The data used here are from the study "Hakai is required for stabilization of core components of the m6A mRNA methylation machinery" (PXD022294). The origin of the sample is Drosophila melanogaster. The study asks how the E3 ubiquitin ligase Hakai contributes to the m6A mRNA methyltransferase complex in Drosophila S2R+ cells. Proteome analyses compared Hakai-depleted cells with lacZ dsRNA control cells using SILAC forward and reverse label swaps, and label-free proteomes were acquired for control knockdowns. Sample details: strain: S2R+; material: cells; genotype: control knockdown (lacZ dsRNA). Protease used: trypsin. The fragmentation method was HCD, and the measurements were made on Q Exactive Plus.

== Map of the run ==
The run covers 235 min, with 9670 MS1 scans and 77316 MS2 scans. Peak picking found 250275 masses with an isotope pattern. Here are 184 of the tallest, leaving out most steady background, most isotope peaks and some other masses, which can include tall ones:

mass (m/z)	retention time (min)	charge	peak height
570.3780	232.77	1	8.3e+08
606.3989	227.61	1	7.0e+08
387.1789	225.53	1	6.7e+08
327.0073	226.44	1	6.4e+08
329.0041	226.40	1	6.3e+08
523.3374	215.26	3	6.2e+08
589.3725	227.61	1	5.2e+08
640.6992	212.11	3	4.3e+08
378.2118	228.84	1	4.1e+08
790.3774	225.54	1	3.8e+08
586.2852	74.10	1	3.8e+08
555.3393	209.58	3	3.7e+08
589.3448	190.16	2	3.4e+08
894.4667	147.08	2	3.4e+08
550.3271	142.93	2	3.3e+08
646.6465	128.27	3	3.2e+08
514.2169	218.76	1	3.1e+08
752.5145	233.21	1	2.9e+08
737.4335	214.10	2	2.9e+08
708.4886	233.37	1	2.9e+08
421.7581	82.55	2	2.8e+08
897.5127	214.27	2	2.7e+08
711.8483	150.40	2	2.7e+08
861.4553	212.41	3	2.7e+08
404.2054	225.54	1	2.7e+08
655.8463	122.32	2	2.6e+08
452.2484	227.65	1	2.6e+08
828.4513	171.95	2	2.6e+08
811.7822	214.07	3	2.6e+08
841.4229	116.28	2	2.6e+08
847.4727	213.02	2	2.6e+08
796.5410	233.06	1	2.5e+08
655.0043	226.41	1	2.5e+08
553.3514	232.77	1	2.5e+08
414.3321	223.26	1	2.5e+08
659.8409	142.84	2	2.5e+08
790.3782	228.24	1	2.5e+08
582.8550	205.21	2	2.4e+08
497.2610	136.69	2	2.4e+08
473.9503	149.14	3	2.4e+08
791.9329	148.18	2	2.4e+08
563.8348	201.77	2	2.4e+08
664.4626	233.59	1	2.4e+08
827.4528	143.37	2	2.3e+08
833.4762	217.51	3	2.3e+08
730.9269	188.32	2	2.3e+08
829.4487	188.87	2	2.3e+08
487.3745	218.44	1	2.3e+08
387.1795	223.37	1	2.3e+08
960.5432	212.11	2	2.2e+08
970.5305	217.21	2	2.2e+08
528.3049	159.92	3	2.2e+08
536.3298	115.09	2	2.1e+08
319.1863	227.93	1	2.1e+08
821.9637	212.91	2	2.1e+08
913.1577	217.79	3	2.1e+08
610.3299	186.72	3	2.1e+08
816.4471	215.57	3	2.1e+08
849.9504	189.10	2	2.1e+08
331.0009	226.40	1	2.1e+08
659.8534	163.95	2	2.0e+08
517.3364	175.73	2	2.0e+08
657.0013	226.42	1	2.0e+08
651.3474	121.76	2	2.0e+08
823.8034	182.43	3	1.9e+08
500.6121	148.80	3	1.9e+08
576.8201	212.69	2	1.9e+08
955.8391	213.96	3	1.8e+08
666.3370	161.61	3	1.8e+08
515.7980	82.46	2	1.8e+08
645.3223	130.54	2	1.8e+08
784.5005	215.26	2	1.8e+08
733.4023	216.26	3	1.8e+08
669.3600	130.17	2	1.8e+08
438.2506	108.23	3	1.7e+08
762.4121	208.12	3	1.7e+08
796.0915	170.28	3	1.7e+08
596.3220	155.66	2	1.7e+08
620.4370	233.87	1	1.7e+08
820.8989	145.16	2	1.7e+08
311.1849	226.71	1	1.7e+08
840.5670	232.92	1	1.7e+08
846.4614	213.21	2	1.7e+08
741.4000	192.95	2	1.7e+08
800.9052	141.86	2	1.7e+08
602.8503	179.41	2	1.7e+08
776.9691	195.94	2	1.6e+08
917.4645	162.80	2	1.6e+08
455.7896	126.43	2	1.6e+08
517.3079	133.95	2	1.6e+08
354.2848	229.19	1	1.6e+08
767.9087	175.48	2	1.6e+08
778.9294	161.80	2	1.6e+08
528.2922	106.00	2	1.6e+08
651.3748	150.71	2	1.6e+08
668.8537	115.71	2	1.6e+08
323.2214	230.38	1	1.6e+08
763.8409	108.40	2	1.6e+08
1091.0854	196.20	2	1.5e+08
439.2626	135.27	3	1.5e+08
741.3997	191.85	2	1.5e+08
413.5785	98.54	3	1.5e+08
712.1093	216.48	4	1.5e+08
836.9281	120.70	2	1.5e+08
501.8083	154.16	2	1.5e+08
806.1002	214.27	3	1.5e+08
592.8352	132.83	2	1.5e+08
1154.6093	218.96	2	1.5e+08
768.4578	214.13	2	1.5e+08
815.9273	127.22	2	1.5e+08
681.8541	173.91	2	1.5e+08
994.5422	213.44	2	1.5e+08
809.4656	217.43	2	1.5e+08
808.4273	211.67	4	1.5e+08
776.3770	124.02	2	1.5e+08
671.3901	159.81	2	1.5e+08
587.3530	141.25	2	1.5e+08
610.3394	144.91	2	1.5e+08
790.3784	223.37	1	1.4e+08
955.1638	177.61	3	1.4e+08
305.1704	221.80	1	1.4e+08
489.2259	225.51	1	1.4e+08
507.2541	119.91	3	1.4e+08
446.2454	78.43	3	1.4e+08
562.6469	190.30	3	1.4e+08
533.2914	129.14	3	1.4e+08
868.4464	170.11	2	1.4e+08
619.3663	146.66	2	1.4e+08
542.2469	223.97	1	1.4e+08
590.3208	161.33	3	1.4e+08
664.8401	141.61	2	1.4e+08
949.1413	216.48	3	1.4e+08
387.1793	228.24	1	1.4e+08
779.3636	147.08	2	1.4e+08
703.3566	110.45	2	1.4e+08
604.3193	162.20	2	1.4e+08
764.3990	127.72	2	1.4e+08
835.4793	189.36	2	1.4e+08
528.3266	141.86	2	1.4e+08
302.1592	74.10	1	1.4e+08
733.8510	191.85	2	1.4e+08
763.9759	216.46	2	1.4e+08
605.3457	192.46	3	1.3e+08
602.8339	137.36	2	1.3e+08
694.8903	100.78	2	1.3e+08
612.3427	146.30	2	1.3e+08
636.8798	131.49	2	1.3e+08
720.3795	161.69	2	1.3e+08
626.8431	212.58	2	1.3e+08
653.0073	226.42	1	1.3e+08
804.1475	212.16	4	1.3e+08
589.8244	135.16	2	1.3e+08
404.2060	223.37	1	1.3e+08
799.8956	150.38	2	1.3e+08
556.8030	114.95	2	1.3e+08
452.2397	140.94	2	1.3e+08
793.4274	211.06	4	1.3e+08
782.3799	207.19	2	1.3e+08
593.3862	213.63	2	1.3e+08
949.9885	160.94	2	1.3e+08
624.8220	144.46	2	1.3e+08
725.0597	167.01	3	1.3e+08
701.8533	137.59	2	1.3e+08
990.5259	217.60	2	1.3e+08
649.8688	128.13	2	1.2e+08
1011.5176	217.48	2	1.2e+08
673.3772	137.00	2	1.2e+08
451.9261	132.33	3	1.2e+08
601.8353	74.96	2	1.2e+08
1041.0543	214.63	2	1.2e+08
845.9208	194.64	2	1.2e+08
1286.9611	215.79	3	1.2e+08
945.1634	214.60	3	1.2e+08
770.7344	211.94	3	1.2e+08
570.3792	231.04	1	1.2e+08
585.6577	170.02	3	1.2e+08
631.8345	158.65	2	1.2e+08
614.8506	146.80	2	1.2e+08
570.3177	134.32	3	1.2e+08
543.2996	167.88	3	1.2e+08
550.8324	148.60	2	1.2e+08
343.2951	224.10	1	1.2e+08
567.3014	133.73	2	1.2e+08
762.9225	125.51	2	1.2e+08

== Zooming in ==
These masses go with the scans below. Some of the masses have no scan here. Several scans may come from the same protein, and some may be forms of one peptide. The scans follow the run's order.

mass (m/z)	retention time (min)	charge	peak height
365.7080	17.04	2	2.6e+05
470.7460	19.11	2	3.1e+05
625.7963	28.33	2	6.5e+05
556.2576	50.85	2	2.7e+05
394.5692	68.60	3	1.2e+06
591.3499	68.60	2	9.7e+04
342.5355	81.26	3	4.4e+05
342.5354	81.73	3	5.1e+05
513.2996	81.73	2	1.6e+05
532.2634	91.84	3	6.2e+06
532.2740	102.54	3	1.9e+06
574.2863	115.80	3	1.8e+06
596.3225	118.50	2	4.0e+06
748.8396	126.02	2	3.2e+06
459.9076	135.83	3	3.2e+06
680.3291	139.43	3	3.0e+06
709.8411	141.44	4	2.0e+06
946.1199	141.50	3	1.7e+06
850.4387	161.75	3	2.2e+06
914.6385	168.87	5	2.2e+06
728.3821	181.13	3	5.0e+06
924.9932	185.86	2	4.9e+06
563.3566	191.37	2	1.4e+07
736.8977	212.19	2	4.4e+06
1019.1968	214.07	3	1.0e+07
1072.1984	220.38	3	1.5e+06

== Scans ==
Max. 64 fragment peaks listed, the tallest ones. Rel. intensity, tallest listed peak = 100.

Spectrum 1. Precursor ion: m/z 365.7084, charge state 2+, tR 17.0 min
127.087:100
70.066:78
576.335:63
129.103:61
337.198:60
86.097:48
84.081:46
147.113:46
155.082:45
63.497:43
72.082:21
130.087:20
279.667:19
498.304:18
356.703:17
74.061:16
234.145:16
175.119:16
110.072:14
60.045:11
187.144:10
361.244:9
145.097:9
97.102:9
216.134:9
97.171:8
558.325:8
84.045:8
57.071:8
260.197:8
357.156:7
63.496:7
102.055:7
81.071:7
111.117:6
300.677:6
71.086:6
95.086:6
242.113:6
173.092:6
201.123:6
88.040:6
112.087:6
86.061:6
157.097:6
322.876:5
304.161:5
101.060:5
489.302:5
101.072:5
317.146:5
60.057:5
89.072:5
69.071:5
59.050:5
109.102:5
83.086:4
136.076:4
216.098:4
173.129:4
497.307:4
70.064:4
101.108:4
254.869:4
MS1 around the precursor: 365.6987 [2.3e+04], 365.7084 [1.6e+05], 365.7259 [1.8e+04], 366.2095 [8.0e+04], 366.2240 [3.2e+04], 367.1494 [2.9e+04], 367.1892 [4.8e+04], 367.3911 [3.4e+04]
Proposed peptide: GPSQTLK
Conf.: 99%
From: Rho GTPase-activating protein 190 (RhoGAPp190, Q9VX32)
Ion assignments: 60.05 (imm(S)); 70.07 (imm(P)); 74.06 (imm(T)); 84.05 (imm(Q-NH3)); 84.08 (imm(K-NH3)); 86.10 (imm(L/I)); 101.07 (imm(Q)); 101.11 (imm(K)); 127.09 (a2); 129.10 (y1-H2O); 130.09 (y1-NH3); 147.11 (y1); 155.08 (b2); 216.10 (int(SQ)); 242.11 (b3); 260.20 (y2); 279.67 (y5-H2O²⁺); 317.15 (int(SQT)); 337.20 (y6²⁺); 356.70 (parent-H2O²⁺); 361.24 (y3); 489.30 (y4); 558.33 (y5-H2O); 576.34 (y5)

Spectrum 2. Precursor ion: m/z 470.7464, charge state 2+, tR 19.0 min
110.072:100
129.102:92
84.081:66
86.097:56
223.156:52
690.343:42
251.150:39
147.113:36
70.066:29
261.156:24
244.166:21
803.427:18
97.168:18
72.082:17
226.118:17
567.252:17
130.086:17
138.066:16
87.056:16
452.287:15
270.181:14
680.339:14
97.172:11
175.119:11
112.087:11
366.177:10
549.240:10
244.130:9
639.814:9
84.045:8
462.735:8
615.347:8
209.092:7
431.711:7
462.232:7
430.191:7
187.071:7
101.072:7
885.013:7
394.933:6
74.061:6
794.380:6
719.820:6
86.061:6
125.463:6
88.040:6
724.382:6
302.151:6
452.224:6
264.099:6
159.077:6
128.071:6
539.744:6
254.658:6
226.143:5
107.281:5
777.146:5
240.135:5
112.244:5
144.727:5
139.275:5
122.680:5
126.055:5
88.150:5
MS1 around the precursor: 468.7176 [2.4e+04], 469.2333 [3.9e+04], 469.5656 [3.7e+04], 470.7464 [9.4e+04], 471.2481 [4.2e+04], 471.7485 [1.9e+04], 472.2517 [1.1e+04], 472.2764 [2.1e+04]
Proposed peptide: HIDSNLNK
Conf.: 99%
From: Rho GTPase-activating protein 190 (RhoGAPp190, Q9VX32)
Ion assignments: 84.08 (imm(K-NH3)); 86.10 (imm(L/I)); 87.06 (imm(N)); 88.04 (imm(D)); 110.07 (imm(H)); 129.10 (y1-H2O); 130.09 (y1-NH3); 147.11 (y1); 223.16 (a2); 244.13 (y2-NH3); 251.15 (b2); 261.16 (y2); 366.18 (b3); 430.19 (int(IDSN)); 462.23 (parent-NH3²⁺); 462.74 (parent-NH3²⁺ iso1); 549.24 (b5-H2O); 567.25 (b5); 680.34 (b6); 690.34 (y6); 794.38 (b7); 803.43 (y7)

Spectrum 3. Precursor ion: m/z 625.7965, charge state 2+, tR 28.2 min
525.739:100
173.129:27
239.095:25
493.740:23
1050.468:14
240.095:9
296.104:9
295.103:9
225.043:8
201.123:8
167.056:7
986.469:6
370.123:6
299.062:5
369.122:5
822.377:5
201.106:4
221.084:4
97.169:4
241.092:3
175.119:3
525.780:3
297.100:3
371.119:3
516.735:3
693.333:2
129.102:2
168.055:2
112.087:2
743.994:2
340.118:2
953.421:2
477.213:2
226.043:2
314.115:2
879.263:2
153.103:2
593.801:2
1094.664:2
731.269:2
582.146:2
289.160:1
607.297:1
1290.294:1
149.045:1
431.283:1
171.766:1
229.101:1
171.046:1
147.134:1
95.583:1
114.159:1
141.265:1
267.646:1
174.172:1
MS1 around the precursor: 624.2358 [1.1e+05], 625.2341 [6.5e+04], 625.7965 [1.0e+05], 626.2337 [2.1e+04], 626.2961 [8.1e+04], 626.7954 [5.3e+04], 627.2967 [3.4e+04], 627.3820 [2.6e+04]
Proposed peptide: no reliable match

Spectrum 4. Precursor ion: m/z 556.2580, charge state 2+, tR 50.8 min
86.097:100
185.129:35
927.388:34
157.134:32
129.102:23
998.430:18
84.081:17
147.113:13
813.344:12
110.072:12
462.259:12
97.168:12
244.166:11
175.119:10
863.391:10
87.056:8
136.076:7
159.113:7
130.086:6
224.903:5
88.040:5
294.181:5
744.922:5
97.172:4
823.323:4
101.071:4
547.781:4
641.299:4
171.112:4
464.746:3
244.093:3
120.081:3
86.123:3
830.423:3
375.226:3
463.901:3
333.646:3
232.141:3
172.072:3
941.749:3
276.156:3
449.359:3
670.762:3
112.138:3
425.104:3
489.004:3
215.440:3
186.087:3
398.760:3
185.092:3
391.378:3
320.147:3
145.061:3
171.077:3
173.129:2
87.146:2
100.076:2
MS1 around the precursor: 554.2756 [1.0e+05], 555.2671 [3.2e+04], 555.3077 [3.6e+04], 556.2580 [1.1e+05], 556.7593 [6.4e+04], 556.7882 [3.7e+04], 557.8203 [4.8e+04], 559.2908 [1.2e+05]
Proposed peptide: IANGDM(ox)EAFK
Conf.: 99%
From: Rho GTPase-activating protein 190 (RhoGAPp190, Q9VX32)
Ion assignments: 84.08 (imm(K-NH3)); 86.10 (imm(L/I)); 87.06 (imm(N)); 88.04 (imm(D)); 120.08 (imm(F)); 129.10 (y1-H2O); 130.09 (y1-NH3); 147.11 (y1); 157.13 (a2); 172.07 (int(NG)); 185.13 (b2); 186.09 (int(AN)); 294.18 (y2); 641.30 (y5); 813.34 (y7); 863.39 (y8-CH4SO); 927.39 (y8); 998.43 (y9)

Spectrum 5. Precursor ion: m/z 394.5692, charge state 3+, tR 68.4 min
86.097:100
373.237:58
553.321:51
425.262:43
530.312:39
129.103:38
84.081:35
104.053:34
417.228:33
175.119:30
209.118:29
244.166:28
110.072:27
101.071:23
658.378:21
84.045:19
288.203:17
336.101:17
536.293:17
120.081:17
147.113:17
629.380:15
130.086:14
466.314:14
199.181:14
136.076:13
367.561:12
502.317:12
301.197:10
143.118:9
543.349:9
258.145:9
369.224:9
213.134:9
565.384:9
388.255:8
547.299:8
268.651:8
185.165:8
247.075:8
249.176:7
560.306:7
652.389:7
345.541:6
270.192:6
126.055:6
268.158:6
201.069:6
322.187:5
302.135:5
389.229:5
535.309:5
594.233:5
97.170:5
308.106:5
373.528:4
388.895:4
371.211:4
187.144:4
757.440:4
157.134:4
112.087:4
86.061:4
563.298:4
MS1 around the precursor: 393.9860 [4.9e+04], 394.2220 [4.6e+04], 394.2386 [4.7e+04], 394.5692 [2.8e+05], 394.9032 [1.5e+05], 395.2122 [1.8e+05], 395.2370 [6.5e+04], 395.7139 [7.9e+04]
Proposed peptide: RLM(ox)LVQHLR
Conf.: 99%
From: Rho GTPase-activating protein 190 (RhoGAPp190, Q9VX32)
Ion assignments: 84.05 (imm(Q-NH3)); 86.10 (imm(L/I)); 101.07 (imm(Q)); 104.05 (imm(M)); 110.07 (imm(H)); 112.09 (imm(R-NH3)); 175.12 (y1); 209.12 (b3²⁺); 213.13 (y3²⁺); 268.65 (y4-NH3²⁺); 270.19 (b2); 288.20 (y2); 373.24 (parent-CH4SO³⁺); 388.90 (parent-NH3³⁺); 389.23 (a3); 417.23 (b3); 425.26 (y3); 466.31 (b4-CH4SO); 502.32 (a4); 530.31 (b4); 535.31 (y4-H2O); 536.29 (y4-NH3); 553.32 (y4); 565.38 (b5-CH4SO); 629.38 (b5); 652.39 (y5); 757.44 (b6)

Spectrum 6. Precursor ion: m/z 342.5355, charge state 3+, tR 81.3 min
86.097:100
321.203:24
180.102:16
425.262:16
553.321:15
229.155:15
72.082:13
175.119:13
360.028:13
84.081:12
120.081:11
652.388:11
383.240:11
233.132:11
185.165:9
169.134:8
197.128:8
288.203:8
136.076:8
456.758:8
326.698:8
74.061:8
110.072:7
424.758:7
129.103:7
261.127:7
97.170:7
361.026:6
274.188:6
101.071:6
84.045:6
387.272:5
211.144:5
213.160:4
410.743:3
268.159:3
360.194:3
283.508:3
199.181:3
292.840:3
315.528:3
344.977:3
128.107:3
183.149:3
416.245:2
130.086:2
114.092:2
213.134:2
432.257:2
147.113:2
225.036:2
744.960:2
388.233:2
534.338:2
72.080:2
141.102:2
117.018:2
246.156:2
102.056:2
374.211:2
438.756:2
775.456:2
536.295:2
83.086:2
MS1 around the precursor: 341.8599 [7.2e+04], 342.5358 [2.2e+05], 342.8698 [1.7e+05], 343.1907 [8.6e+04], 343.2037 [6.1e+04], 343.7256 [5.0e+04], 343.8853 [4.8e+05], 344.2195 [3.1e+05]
Compared with scan 5, this peptide measures about 156.10 Da lighter. Recurring here: scan 5's y1, y2, y3, y3²⁺, y4 and y5. Moved by the same mass: that scan's b3 to 261.13 (b2 here), b4 to 374.21 (b3 here).
Proposed peptide: LM(ox)LVQHLR
Conf.: 99%
From: Rho GTPase-activating protein 190 (RhoGAPp190, Q9VX32)
Ion assignments: 72.08 (imm(V)); 84.05 (imm(Q-NH3)); 86.10 (imm(L/I)); 101.07 (imm(Q)); 110.07 (imm(H)); 175.12 (y1); 185.17 (int(LV-CO)); 197.13 (b2-CH4SO); 213.13 (y3²⁺); 213.16 (int(LV)); 233.13 (a2); 261.13 (b2); 288.20 (y2); 321.20 (parent-CH4SO³⁺); 326.70 (y5²⁺); 360.19 (int(M(ox)LV)); 374.21 (b3); 383.24 (y6²⁺); 424.76 (y7-CH4SO²⁺); 425.26 (y3); 456.76 (y7²⁺); 536.30 (y4-NH3); 553.32 (y4); 652.39 (y5)

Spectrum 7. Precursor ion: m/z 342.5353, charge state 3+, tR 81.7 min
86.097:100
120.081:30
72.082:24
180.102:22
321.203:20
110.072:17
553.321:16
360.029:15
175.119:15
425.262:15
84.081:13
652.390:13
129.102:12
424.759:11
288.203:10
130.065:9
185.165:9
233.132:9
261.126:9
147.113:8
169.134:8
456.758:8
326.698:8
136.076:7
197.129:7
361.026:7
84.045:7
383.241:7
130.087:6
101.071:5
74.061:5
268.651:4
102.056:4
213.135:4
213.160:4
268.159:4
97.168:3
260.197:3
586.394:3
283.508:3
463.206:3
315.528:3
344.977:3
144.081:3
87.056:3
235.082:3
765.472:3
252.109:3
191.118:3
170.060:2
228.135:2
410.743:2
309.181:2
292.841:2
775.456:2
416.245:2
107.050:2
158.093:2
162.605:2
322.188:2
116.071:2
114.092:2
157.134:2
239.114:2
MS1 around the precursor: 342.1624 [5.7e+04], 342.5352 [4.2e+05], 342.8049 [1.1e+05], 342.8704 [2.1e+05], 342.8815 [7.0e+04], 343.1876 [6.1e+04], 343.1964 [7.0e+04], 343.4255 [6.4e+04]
Same precursor as scan 6 and at about the same time. Shared peaks include that scan's y2, y3, y3²⁺, y4, y5, y5²⁺, y6²⁺ and y7²⁺.
Proposed peptide: LM(ox)LVQHLR
Conf.: 99%
From: Rho GTPase-activating protein 190 (RhoGAPp190, Q9VX32)
Ion assignments: 72.08 (imm(V)); 84.05 (imm(Q-NH3)); 86.10 (imm(L/I)); 101.07 (imm(Q)); 110.07 (imm(H)); 158.09 (y1-NH3); 175.12 (y1); 185.17 (int(LV-CO)); 197.13 (b2-CH4SO); 213.14 (y3²⁺); 213.16 (int(LV)); 228.14 (int(VQ)); 233.13 (a2); 261.13 (b2); 268.65 (y4-NH3²⁺); 288.20 (y2); 321.20 (parent-CH4SO³⁺); 326.70 (y5²⁺); 383.24 (y6²⁺); 424.76 (y7-CH4SO²⁺); 425.26 (y3); 456.76 (y7²⁺); 553.32 (y4); 652.39 (y5); 765.47 (y6)

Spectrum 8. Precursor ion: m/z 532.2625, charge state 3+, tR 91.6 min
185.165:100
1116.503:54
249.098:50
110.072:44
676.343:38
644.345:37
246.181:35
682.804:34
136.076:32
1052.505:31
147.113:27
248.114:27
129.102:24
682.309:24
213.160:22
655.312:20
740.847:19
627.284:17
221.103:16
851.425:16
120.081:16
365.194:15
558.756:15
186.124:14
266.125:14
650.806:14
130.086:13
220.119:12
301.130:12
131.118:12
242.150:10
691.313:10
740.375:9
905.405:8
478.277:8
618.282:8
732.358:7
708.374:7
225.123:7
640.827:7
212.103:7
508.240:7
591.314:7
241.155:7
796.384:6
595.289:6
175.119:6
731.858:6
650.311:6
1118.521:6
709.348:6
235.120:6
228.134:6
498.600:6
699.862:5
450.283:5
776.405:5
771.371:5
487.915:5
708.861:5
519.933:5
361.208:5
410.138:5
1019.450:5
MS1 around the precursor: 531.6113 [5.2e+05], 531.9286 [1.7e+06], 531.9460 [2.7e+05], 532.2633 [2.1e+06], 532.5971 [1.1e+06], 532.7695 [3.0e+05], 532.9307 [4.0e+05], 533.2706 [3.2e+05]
Proposed peptide: unknown
Seems to contain ions of: LVQHPNSYFM(ox)DVK, charge 3, m/z 531.93; its peaks: 147.11 (y1); 213.16 (b2); 246.18 (y2); 361.21 (y3); 478.28 (b4); 508.24 (y4); 655.31 (y5); 776.41 (b7); 905.41 (y7); 1019.45 (y8); 1116.50 (y9)

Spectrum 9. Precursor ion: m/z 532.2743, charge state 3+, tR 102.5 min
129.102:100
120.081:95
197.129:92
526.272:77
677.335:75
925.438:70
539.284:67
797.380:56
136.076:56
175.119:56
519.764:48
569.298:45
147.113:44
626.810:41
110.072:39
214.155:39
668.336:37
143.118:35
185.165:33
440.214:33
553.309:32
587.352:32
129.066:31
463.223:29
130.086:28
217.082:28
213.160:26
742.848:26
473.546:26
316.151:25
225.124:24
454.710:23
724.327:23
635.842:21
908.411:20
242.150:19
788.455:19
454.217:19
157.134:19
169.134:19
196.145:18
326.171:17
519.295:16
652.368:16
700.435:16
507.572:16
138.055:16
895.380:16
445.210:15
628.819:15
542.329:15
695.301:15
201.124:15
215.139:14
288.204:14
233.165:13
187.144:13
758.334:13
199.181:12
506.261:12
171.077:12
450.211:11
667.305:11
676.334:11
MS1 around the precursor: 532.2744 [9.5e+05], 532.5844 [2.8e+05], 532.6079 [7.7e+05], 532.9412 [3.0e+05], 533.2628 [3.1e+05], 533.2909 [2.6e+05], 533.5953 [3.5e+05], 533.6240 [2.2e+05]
Proposed peptide: QITDVIQEDSRYK
Conf.: 99%
From: Rho GTPase-activating protein 190 (RhoGAPp190, Q9VX32)
Ion assignments: 129.10 (y1-H2O); 130.09 (y1-NH3); 136.08 (imm(Y)); 147.11 (y1); 185.17 (int(VI-CO)); 187.14 (int(IT-CO)); 197.13 (int(IT-H2O)); 213.16 (int(VI)); 214.16 (a2); 215.14 (int(IT)); 217.08 (int(TD)); 225.12 (b2-NH3); 242.15 (b2); 316.15 (int(TDV)); 326.17 (b3-NH3); 440.21 (b4-H2O); 454.22 (y7-H2O²⁺); 454.71 (y7-NH3²⁺); 463.22 (y7²⁺); 519.76 (y8²⁺); 526.27 (parent-H2O³⁺); 539.28 (b5-H2O); 553.31 (y4); 569.30 (y9²⁺); 626.81 (y10²⁺); 652.37 (b6-H2O); 668.34 (y5); 677.34 (y11²⁺); 797.38 (y6); 908.41 (y7-NH3); 925.44 (y7)

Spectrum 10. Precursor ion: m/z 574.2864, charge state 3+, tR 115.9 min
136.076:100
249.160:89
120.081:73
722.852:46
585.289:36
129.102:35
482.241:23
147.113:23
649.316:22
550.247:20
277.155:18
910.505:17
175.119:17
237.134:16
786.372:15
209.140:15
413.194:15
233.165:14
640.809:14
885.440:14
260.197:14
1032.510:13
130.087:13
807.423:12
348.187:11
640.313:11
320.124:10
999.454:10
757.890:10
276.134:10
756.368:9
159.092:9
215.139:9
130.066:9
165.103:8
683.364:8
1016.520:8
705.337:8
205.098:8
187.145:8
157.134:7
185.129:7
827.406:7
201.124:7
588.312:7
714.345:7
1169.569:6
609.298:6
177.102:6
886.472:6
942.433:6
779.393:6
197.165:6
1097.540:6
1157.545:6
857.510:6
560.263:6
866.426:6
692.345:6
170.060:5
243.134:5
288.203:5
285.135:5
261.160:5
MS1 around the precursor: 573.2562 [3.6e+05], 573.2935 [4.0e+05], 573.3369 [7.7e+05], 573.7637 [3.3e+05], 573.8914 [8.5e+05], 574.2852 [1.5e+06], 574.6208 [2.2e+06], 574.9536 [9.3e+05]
Proposed peptide: YIFQHFVHVSDNSK
Conf.: 99%
From: Rho GTPase-activating protein 190 (RhoGAPp190, Q9VX32)
Ion assignments: 120.08 (imm(F)); 129.10 (y1-H2O); 130.09 (y1-NH3); 136.08 (imm(Y)); 147.11 (y1); 209.14 (int(VH-CO)); 233.17 (int(IF-CO)); 237.13 (int(VH)); 249.16 (a2); 261.16 (int(IF)); 276.13 (int(FQ)); 277.16 (b2); 285.14 (int(HF)); 348.19 (y3); 413.19 (int(FQH)); 550.25 (y5); 560.26 (int(FQHF)); 585.29 (y10²⁺); 640.31 (y11-H2O²⁺); 640.81 (y11-NH3²⁺); 649.32 (y6); 714.35 (y12-NH3²⁺); 722.85 (y12²⁺); 779.39 (y13²⁺); 786.37 (y7); 885.44 (y8); 1032.51 (y9); 1169.57 (y10)

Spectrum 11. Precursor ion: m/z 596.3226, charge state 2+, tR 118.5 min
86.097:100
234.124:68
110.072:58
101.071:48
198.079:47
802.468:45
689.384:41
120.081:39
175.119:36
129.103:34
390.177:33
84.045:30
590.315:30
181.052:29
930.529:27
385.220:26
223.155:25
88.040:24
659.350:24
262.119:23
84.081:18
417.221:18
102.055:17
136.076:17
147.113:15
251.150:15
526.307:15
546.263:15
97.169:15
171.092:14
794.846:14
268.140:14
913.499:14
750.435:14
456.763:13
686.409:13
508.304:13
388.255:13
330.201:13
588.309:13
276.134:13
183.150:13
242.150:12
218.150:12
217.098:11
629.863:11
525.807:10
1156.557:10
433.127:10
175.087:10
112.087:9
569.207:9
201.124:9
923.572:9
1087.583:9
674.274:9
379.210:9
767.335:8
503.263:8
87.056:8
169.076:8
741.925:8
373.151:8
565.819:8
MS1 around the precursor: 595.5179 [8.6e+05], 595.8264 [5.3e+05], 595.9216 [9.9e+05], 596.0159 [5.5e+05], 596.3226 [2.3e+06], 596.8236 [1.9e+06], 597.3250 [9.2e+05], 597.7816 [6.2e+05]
Proposed peptide: NFQLVSDAVAK
Conf.: 99%
From: Rho GTPase-activating protein 190 (RhoGAPp190, Q9VX32)
Ion assignments: 84.05 (imm(Q-NH3)); 84.08 (imm(K-NH3)); 86.10 (imm(L/I)); 87.06 (a1); 88.04 (imm(D)); 101.07 (imm(Q)); 120.08 (imm(F)); 129.10 (y1-H2O); 147.11 (y1); 201.12 (y2-NH3); 218.15 (y2); 234.12 (a2); 242.15 (int(AVA)); 262.12 (b2); 373.15 (b3-NH3); 388.26 (y4); 390.18 (b3); 456.76 (y9-H2O²⁺); 503.26 (b4); 590.32 (y6); 689.38 (y7); 802.47 (y8); 913.50 (y9-NH3); 930.53 (y9)

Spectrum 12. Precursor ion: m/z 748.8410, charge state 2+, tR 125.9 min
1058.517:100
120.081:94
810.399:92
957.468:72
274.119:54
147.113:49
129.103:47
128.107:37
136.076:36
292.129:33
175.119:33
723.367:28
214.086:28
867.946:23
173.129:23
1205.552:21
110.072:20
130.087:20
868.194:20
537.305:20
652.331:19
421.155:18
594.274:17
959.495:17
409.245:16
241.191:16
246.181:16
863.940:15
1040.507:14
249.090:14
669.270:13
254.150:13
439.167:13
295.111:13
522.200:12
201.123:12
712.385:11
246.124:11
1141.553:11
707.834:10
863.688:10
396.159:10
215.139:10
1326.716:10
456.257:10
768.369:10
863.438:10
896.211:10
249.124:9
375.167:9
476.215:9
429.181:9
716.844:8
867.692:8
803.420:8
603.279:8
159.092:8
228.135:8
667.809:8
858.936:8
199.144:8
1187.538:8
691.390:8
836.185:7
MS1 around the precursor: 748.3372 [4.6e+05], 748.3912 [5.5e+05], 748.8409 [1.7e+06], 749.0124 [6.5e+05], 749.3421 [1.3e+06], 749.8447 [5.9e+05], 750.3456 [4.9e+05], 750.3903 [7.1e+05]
Proposed peptide: GSFM(ox)TFSADQYVK
Conf.: 99%
From: Rho GTPase-activating protein 190 (RhoGAPp190, Q9VX32)
Ion assignments: 120.08 (imm(F)); 129.10 (y1-H2O); 130.09 (y1-NH3); 136.08 (imm(Y)); 147.11 (y1); 246.18 (y2); 249.09 (int(M(ox)T)); 249.12 (int(TF)); 274.12 (b3-H2O); 292.13 (b3); 295.11 (int(FM(ox))); 375.17 (b4-CH4SO); 396.16 (int(FM(ox)T)); 409.25 (y3); 421.16 (b4-H2O); 439.17 (b4); 476.22 (b5-CH4SO); 522.20 (b5-H2O); 537.31 (y4); 594.27 (y10-H2O²⁺); 603.28 (y10²⁺); 652.33 (y5); 667.81 (y11-H2O²⁺); 669.27 (b6-H2O); 716.84 (parent-CH4SO²⁺); 723.37 (y6); 810.40 (y7); 957.47 (y8); 1040.51 (y9-H2O); 1058.52 (y9); 1141.55 (y10-CH4SO); 1187.54 (y10-H2O); 1205.55 (y10)

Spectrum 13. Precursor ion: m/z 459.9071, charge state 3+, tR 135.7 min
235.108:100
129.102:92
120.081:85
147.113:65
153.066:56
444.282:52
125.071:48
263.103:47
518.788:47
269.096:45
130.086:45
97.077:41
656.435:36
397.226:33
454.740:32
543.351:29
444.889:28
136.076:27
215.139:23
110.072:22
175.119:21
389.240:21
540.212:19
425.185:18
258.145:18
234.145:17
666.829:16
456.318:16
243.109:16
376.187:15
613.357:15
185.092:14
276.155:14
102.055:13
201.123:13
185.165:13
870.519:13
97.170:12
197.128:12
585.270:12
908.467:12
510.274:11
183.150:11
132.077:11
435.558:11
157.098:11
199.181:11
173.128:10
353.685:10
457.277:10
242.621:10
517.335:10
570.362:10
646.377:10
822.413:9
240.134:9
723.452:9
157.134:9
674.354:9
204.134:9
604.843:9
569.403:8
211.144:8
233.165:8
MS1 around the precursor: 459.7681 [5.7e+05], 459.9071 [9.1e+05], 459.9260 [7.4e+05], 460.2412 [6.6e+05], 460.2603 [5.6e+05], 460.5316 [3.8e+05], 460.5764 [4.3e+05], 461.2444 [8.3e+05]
Proposed peptide: C(nem)LKDFEKLEK
Conf.: 99%
From: Rho GTPase-activating protein 190 (RhoGAPp190, Q9VX32)
Ion assignments: 102.06 (imm(E)); 120.08 (imm(F)); 129.10 (y1-H2O); 130.09 (y1-NH3); 147.11 (y1); 258.15 (y2-H2O); 276.16 (y2); 389.24 (y3); 397.23 (y6²⁺); 454.74 (y7²⁺); 510.27 (y8-NH3²⁺); 517.34 (y4); 518.79 (y8²⁺); 585.27 (b4); 646.38 (y5); 908.47 (y7)

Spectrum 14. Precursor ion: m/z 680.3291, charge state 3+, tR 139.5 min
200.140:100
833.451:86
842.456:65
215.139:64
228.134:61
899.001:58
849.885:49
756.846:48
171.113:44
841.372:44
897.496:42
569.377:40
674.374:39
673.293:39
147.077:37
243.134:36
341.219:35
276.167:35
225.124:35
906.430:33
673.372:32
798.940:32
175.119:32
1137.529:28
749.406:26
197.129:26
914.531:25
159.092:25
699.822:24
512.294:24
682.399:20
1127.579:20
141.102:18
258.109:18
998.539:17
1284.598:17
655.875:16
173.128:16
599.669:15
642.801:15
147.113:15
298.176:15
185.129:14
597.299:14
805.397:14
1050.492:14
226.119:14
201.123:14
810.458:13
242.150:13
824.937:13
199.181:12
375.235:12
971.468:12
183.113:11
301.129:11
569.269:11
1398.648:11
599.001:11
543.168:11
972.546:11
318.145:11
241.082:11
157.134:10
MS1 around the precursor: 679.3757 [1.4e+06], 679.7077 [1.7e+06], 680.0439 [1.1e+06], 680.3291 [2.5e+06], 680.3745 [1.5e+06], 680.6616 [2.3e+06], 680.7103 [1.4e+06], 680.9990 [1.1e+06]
Proposed peptide: NLIWNNFSGSTHAYTTGR
Conf.: 99%
From: Rho GTPase-activating protein 190 (RhoGAPp190, Q9VX32)
Ion assignments: 159.09 (imm(W)); 175.12 (y1); 200.14 (a2); 228.13 (b2); 341.22 (b3); 569.27 (y11²⁺); 597.30 (y5); 642.80 (y12²⁺); 699.82 (y13²⁺); 756.85 (y14²⁺); 805.40 (y7); 841.37 (y15-NH3²⁺); 849.89 (y15²⁺); 971.47 (b8-H2O); 1050.49 (y10); 1137.53 (y11); 1284.60 (y12); 1398.65 (y13)

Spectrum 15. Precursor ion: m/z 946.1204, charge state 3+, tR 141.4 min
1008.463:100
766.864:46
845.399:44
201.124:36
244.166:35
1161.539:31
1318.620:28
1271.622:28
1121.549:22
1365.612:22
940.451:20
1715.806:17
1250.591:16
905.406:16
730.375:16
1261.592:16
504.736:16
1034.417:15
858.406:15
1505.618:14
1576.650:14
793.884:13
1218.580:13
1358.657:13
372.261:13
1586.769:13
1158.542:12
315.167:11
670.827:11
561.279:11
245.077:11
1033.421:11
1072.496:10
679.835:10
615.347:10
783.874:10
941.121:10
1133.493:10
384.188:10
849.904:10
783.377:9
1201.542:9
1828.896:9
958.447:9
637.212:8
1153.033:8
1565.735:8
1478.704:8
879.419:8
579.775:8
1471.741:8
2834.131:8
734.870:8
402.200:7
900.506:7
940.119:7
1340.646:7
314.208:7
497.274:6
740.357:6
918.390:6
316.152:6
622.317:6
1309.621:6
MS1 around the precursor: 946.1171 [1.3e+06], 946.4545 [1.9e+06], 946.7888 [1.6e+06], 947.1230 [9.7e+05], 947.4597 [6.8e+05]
Proposed peptide: SLNSLNEERDISLDEIYDDNEKPK
Conf.: 99%
From: Rho GTPase-activating protein 190 (RhoGAPp190, Q9VX32)
Ion assignments: 201.12 (b2); 244.17 (y2); 245.08 (int(DE)); 314.21 (int(ISL)); 315.17 (b3); 316.15 (int(DIS)); 372.26 (y3); 384.19 (b4-H2O); 402.20 (b4); 497.27 (b5-H2O); 504.74 (y8²⁺); 561.28 (y9²⁺); 579.78 (b10²⁺); 615.35 (y5); 670.83 (b12-H2O²⁺); 679.84 (b12²⁺); 730.38 (y6); 740.36 (b7-H2O); 783.38 (y13²⁺); 783.87 (y13²⁺ iso1); 793.88 (b14²⁺); 845.40 (y7); 858.41 (b15²⁺); 879.42 (y22³⁺); 940.12 (parent-H2O³⁺); 940.45 (parent-NH3³⁺); 1008.46 (y8); 1121.55 (y9); 1153.03 (y19-NH3²⁺); 1158.54 (b10); 1161.54 (y19²⁺); 1250.59 (y10); 1261.59 (y21²⁺); 1271.62 (b11); 1309.62 (y22-H2O²⁺); 1318.62 (y22²⁺); 1340.65 (b12-H2O); 1358.66 (b12); 1365.61 (y11); 1471.74 (b13); 1478.70 (y12); 1565.74 (y13); 1586.77 (b14); 1715.81 (b15); 1828.90 (b16)

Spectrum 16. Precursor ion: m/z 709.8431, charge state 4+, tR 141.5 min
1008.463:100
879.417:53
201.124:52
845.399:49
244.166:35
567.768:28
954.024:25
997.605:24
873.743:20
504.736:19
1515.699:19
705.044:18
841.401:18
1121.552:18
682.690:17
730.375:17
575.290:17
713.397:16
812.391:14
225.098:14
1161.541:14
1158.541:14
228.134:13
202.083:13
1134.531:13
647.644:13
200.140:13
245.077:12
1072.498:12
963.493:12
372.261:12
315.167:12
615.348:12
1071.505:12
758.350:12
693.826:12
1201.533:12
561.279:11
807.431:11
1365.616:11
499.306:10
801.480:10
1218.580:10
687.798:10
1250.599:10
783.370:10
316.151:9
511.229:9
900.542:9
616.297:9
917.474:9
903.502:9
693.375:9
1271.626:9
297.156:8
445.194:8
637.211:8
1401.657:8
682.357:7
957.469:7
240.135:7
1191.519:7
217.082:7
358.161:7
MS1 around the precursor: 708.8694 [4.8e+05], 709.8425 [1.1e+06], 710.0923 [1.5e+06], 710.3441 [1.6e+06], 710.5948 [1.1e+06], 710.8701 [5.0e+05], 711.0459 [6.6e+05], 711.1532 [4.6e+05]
The same neutral mass as scan 15, at another charge and at about the same time. Recurring here: that scan's y8²⁺, y9, y9²⁺, y10, y11, y13²⁺, y19²⁺ and y22³⁺.
Proposed peptide: SLNSLNEERDISLDEIYDDNEKPK
Conf.: 99%
From: Rho GTPase-activating protein 190 (RhoGAPp190, Q9VX32)
Ion assignments: 200.14 (int(LN-CO)); 201.12 (b2); 202.08 (int(NS)); 217.08 (int(DE-CO)); 228.13 (int(LN)); 244.17 (y2); 245.08 (int(DE)); 297.16 (b3-H2O); 315.17 (b3); 316.15 (int(DIS)); 358.16 (int(LDE)); 372.26 (y3); 445.19 (int(SLDE)); 504.74 (y8²⁺); 561.28 (y9²⁺); 615.35 (y5); 730.38 (y6); 783.37 (y13²⁺); 812.39 (y20³⁺); 841.40 (y21³⁺); 845.40 (y7); 879.42 (y22³⁺); 1008.46 (y8); 1121.55 (y9); 1158.54 (b10); 1161.54 (y19²⁺); 1250.60 (y10); 1271.63 (b11); 1365.62 (y11)

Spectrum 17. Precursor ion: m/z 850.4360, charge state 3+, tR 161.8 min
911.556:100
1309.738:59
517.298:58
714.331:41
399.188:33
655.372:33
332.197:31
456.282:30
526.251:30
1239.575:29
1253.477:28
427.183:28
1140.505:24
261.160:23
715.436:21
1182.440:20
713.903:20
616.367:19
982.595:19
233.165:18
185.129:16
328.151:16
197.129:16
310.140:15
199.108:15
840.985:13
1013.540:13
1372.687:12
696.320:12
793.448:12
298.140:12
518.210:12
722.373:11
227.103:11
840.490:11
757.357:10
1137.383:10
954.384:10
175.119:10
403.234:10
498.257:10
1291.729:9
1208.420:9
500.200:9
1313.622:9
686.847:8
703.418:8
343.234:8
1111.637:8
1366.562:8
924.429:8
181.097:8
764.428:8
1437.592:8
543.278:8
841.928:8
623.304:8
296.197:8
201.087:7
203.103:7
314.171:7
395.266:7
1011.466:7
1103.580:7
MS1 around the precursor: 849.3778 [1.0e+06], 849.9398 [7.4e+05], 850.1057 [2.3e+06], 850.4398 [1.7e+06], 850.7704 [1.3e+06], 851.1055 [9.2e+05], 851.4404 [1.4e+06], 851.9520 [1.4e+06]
Proposed peptide: no peptide assigned

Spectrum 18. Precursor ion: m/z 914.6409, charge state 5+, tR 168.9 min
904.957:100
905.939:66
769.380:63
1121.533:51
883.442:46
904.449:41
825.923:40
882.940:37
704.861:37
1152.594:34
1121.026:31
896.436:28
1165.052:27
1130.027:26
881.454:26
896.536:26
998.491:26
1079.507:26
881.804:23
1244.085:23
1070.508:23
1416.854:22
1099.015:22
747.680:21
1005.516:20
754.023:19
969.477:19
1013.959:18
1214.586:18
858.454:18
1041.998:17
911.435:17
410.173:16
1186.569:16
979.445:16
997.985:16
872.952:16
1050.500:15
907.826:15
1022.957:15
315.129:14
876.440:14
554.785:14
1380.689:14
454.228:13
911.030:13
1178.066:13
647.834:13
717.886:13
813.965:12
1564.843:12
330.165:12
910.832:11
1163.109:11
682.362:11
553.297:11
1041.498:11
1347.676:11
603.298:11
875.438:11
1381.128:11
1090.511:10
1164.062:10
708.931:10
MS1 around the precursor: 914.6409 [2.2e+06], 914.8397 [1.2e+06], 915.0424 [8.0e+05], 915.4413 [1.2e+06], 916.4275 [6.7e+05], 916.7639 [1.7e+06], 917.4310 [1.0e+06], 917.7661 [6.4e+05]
Proposed peptide: TAWDNKYEVENLHVEESITLDSGEGTLENSVNQM(ox)PRPPPR as its M+1 isotope
Conf.: 85%
Next best: other - 15%
From: Rho GTPase-activating protein 190 (RhoGAPp190, Q9VX32)
Ion assignments: 330.17 (int(ESI)); 554.79 (y9²⁺); 647.83 (y11²⁺); 704.86 (y12²⁺); 769.38 (y13²⁺); 825.92 (y14²⁺); 872.95 (y16-CH4SO²⁺); 876.44 (y15²⁺); 896.44 (y16-NH3²⁺); 904.96 (y16²⁺); 910.83 (parent-H2O⁵⁺); 911.03 (parent-NH3⁵⁺); 969.48 (y17²⁺); 979.45 (b16²⁺); 997.99 (y18²⁺); 998.49 (y18²⁺ iso1); 1013.96 (b17-H2O²⁺); 1022.96 (b17²⁺); 1041.50 (y19²⁺); 1042.00 (y19²⁺ iso1); 1070.51 (b18-H2O²⁺); 1079.51 (b18²⁺); 1090.51 (y20-NH3²⁺); 1099.02 (y20²⁺); 1121.03 (b19-H2O²⁺); 1121.53 (b19-H2O²⁺ iso1); 1130.03 (b19²⁺); 1178.07 (b20-NH3²⁺); 1186.57 (b20²⁺); 1244.09 (b21²⁺)

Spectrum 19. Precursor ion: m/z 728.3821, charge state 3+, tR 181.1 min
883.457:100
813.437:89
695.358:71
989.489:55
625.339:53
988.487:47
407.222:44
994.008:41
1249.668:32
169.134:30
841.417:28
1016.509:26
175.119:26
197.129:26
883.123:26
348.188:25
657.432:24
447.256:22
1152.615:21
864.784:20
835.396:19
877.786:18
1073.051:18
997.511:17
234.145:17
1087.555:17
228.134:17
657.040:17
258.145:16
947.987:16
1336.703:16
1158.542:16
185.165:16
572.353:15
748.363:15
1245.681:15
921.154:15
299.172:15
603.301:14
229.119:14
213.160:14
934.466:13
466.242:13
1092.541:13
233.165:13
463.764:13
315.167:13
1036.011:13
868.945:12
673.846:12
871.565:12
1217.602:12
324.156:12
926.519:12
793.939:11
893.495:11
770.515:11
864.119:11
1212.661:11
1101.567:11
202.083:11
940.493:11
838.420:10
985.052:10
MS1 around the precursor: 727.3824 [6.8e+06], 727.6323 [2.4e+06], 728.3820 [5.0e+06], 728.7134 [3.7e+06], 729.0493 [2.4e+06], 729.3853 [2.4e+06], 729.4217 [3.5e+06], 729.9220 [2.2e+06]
Proposed peptide: VPPFGSYVSPPEIPLHYQR
Conf.: 99%
From: Rho GTPase-activating protein 190 (RhoGAPp190, Q9VX32)
Ion assignments: 169.13 (a2); 175.12 (y1); 197.13 (b2); 324.16 (int(PPE)); 407.22 (y6²⁺); 463.76 (y7²⁺); 466.24 (y3); 603.30 (y4); 625.34 (y10²⁺); 695.36 (y18³⁺); 748.36 (b7); 813.44 (y6); 926.52 (y7); 934.47 (b9); 994.01 (y17²⁺); 1152.62 (y9); 1249.67 (y10); 1336.70 (y11)

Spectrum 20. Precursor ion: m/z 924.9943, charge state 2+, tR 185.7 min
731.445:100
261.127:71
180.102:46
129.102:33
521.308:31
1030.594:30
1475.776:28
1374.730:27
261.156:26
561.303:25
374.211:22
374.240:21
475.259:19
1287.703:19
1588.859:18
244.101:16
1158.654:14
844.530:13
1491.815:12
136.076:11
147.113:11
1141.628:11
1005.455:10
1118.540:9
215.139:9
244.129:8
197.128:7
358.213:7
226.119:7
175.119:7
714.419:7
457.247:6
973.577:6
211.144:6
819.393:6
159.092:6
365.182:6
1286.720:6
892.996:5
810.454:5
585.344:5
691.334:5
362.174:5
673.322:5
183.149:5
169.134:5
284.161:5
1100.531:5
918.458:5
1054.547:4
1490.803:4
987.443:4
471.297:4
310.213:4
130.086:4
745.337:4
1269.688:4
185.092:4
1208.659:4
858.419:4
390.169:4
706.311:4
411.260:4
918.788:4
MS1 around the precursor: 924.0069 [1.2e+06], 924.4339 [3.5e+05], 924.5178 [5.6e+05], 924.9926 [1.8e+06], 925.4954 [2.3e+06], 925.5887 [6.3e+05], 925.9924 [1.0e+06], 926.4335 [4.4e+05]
Proposed peptide: LM(ox)ITSEQGEIPIFLNK
Conf.: 99%
From: Rho GTPase-activating protein 190 (RhoGAPp190, Q9VX32)
Ion assignments: 129.10 (y1-H2O); 130.09 (y1-NH3); 147.11 (y1); 183.15 (int(IP-CO)); 197.13 (b2-CH4SO); 211.14 (int(IP)); 215.14 (int(IT)); 244.13 (y2-NH3); 261.13 (b2); 261.16 (y2); 310.21 (b3-CH4SO); 358.21 (int(PIF)); 362.17 (int(M(ox)IT)); 374.21 (b3); 374.24 (y3); 411.26 (b4-CH4SO); 457.25 (b4-H2O); 471.30 (int(IPIF)); 475.26 (b4); 521.31 (y4); 585.34 (int(PIFLN)); 673.32 (b6-H2O); 691.33 (b6); 714.42 (y6-NH3); 731.45 (y6); 819.39 (b7); 844.53 (y7); 893.00 (parent-CH4SO²⁺); 973.58 (y8); 987.44 (b9-H2O); 1005.46 (b9); 1030.59 (y9); 1054.55 (b10-CH4SO); 1100.53 (b10-H2O); 1118.54 (b10); 1141.63 (y10-NH3); 1158.65 (y10); 1269.69 (y11-H2O); 1287.70 (y11); 1374.73 (y12); 1475.78 (y13)

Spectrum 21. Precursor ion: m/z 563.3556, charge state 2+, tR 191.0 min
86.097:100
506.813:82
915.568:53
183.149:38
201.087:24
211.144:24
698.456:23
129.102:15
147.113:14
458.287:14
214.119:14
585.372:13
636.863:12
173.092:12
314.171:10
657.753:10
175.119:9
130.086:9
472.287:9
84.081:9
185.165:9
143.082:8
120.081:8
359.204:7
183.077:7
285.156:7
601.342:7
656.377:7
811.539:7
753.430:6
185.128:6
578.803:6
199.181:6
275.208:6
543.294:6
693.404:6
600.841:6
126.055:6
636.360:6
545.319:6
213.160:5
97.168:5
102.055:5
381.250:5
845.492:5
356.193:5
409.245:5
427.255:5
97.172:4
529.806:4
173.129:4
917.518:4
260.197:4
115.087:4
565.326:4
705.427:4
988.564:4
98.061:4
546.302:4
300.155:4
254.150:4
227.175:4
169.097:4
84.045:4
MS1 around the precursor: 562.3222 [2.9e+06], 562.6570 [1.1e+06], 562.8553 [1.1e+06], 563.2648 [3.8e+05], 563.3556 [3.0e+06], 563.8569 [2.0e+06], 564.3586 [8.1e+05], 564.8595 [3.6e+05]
Proposed peptide: LPPINFAILK
Conf.: 99%
From: Rho GTPase-activating protein 190 (RhoGAPp190, Q9VX32)
Ion assignments: 84.08 (imm(K-NH3)); 86.10 (imm(L/I)); 120.08 (imm(F)); 129.10 (y1-H2O); 130.09 (y1-NH3); 147.11 (y1); 183.15 (a2); 185.13 (int(AI)); 199.18 (int(IL-CO)); 211.14 (b2); 227.18 (int(IL)); 260.20 (y2); 458.29 (y8²⁺); 506.81 (y9²⁺); 543.29 (int(PINFA)); 656.38 (int(PINFAI)); 705.43 (y6); 753.43 (b7); 915.57 (y8)
Probable second peptide in the scan: EALILLLSPR, charge 2, m/z 562.86; its peaks: 175.12 (y1); 201.09 (b2); 314.17 (b3); 359.20 (y3); 427.26 (b4); 472.29 (y4); 585.37 (y5); 698.46 (y6); 811.54 (y7)

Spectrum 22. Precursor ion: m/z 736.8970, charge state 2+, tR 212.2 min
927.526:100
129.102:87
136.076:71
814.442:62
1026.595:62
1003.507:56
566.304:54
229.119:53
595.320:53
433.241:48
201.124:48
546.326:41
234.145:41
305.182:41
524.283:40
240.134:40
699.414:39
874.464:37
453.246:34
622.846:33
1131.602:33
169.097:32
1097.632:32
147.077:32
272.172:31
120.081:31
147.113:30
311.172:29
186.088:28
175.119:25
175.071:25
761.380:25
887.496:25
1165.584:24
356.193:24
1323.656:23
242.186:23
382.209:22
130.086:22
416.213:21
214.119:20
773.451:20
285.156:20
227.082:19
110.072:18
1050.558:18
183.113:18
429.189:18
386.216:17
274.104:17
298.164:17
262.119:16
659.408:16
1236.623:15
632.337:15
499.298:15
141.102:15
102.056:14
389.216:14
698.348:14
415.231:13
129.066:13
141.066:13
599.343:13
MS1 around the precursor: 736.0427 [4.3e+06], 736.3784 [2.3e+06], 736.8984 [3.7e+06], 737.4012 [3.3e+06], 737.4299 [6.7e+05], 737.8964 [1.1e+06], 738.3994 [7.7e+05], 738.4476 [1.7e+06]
Proposed peptide: DIIKELEEIAGSR
Conf.: 90%
From: Rho GTPase-activating protein 190 (RhoGAPp190, Q9VX32)
Ion assignments: 102.06 (imm(E)); 175.12 (y1); 201.12 (a2); 229.12 (b2); 566.30 (y10²⁺); 599.34 (b5); 622.85 (y11²⁺); 632.34 (y6); 761.38 (y7); 874.46 (y8); 1003.51 (y9); 1131.60 (y10)

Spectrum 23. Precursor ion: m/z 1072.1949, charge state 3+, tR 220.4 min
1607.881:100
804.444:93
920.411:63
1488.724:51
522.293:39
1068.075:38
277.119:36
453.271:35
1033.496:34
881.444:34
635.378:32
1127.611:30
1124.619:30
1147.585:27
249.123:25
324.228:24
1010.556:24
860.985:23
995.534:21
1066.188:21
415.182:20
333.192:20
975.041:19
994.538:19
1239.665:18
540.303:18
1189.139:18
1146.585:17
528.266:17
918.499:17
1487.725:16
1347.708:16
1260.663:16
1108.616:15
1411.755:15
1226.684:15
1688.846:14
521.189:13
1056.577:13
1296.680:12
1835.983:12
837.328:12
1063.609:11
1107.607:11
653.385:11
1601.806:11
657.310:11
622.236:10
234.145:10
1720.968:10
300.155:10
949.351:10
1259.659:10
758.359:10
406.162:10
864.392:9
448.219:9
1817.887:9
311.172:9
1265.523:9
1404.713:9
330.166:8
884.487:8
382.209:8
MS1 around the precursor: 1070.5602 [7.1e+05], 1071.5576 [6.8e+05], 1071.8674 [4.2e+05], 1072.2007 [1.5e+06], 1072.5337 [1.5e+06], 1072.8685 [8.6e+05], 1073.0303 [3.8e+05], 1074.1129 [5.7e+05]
Proposed peptide: FEEDTNTEIDALDIPVNAVATALKDFFSK as its M+1 isotope
Conf.: 85%
Next best: other - 15%
From: Rho GTPase-activating protein 190 (RhoGAPp190, Q9VX32)
Ion assignments: 234.15 (y2); 249.12 (a2); 277.12 (b2); 300.16 (int(IDA)); 311.17 (int(PVN)); 382.21 (int(PVNA)); 406.16 (b3); 415.18 (int(DALD)); 521.19 (b4); 622.24 (b5); 804.44 (y15²⁺); 837.33 (b7); 860.99 (y16²⁺); 884.49 (y7); 918.50 (y17²⁺); 949.35 (b8-NH3); 975.04 (y18²⁺); 1010.56 (y19²⁺); 1056.58 (y9); 1066.19 (parent-NH3³⁺); 1068.08 (y20²⁺); 1124.62 (y21²⁺); 1127.61 (y10); 1189.14 (y22²⁺); 1226.68 (y11); 1239.67 (y23²⁺); 1265.52 (b11); 1296.68 (y24²⁺); 1404.71 (y26²⁺); 1411.76 (y13); 1607.88 (y15); 1720.97 (y16); 1835.98 (y17)

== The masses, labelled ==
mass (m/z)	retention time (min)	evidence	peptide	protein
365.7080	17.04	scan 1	GPSQTLK	RhoGAPp190
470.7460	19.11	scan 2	HIDSNLNK	RhoGAPp190
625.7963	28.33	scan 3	unknown	-
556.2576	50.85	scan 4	IANGDM(ox)EAFK	RhoGAPp190
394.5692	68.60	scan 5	RLM(ox)LVQHLR	RhoGAPp190
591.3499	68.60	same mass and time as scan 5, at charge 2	RLM(ox)LVQHLR	RhoGAPp190
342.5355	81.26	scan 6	LM(ox)LVQHLR	RhoGAPp190
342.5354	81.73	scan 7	LM(ox)LVQHLR	RhoGAPp190
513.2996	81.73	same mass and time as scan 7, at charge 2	LM(ox)LVQHLR	RhoGAPp190
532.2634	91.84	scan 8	unknown	-
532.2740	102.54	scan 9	QITDVIQEDSRYK	RhoGAPp190
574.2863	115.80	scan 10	YIFQHFVHVSDNSK	RhoGAPp190
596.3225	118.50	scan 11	NFQLVSDAVAK	RhoGAPp190
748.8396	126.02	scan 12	GSFM(ox)TFSADQYVK	RhoGAPp190
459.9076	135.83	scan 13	C(nem)LKDFEKLEK	RhoGAPp190
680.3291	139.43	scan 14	NLIWNNFSGSTHAYTTGR	RhoGAPp190
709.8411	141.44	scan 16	SLNSLNEERDISLDEIYDDNEKPK	RhoGAPp190
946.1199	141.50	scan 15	SLNSLNEERDISLDEIYDDNEKPK	RhoGAPp190
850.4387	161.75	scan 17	unknown	-
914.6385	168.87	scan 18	TAWDNKYEVENLHVEESITLDSGEGTLENSVNQM(ox)PRPPPR as its M+1 isotope	RhoGAPp190
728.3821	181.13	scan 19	VPPFGSYVSPPEIPLHYQR	RhoGAPp190
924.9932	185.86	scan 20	LM(ox)ITSEQGEIPIFLNK	RhoGAPp190
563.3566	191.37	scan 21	LPPINFAILK	RhoGAPp190
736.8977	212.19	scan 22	DIIKELEEIAGSR	RhoGAPp190
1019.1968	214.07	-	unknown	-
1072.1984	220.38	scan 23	FEEDTNTEIDALDIPVNAVATALKDFFSK as its M+1 isotope	RhoGAPp190

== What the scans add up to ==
- Scans 1, 2, 4, 5, 6, 7, 9, 10, 11, 12, 13, 14, 15, 16, 18, 19, 20, 21, 22 and 23: 18 peptides of Rho GTPase-activating protein 190 (RhoGAPp190, Q9VX32). These scans cover residues 516-528, 538-546, 639-648, 897-909, 919-958, 985-1008, 1028-1045, 1047-1054, 1059-1065, 1096-1106, 1227-1245, 1299-1308, 1354-1369, 1401-1429, 1438-1450 and 1479-1502 of its 1561 residues.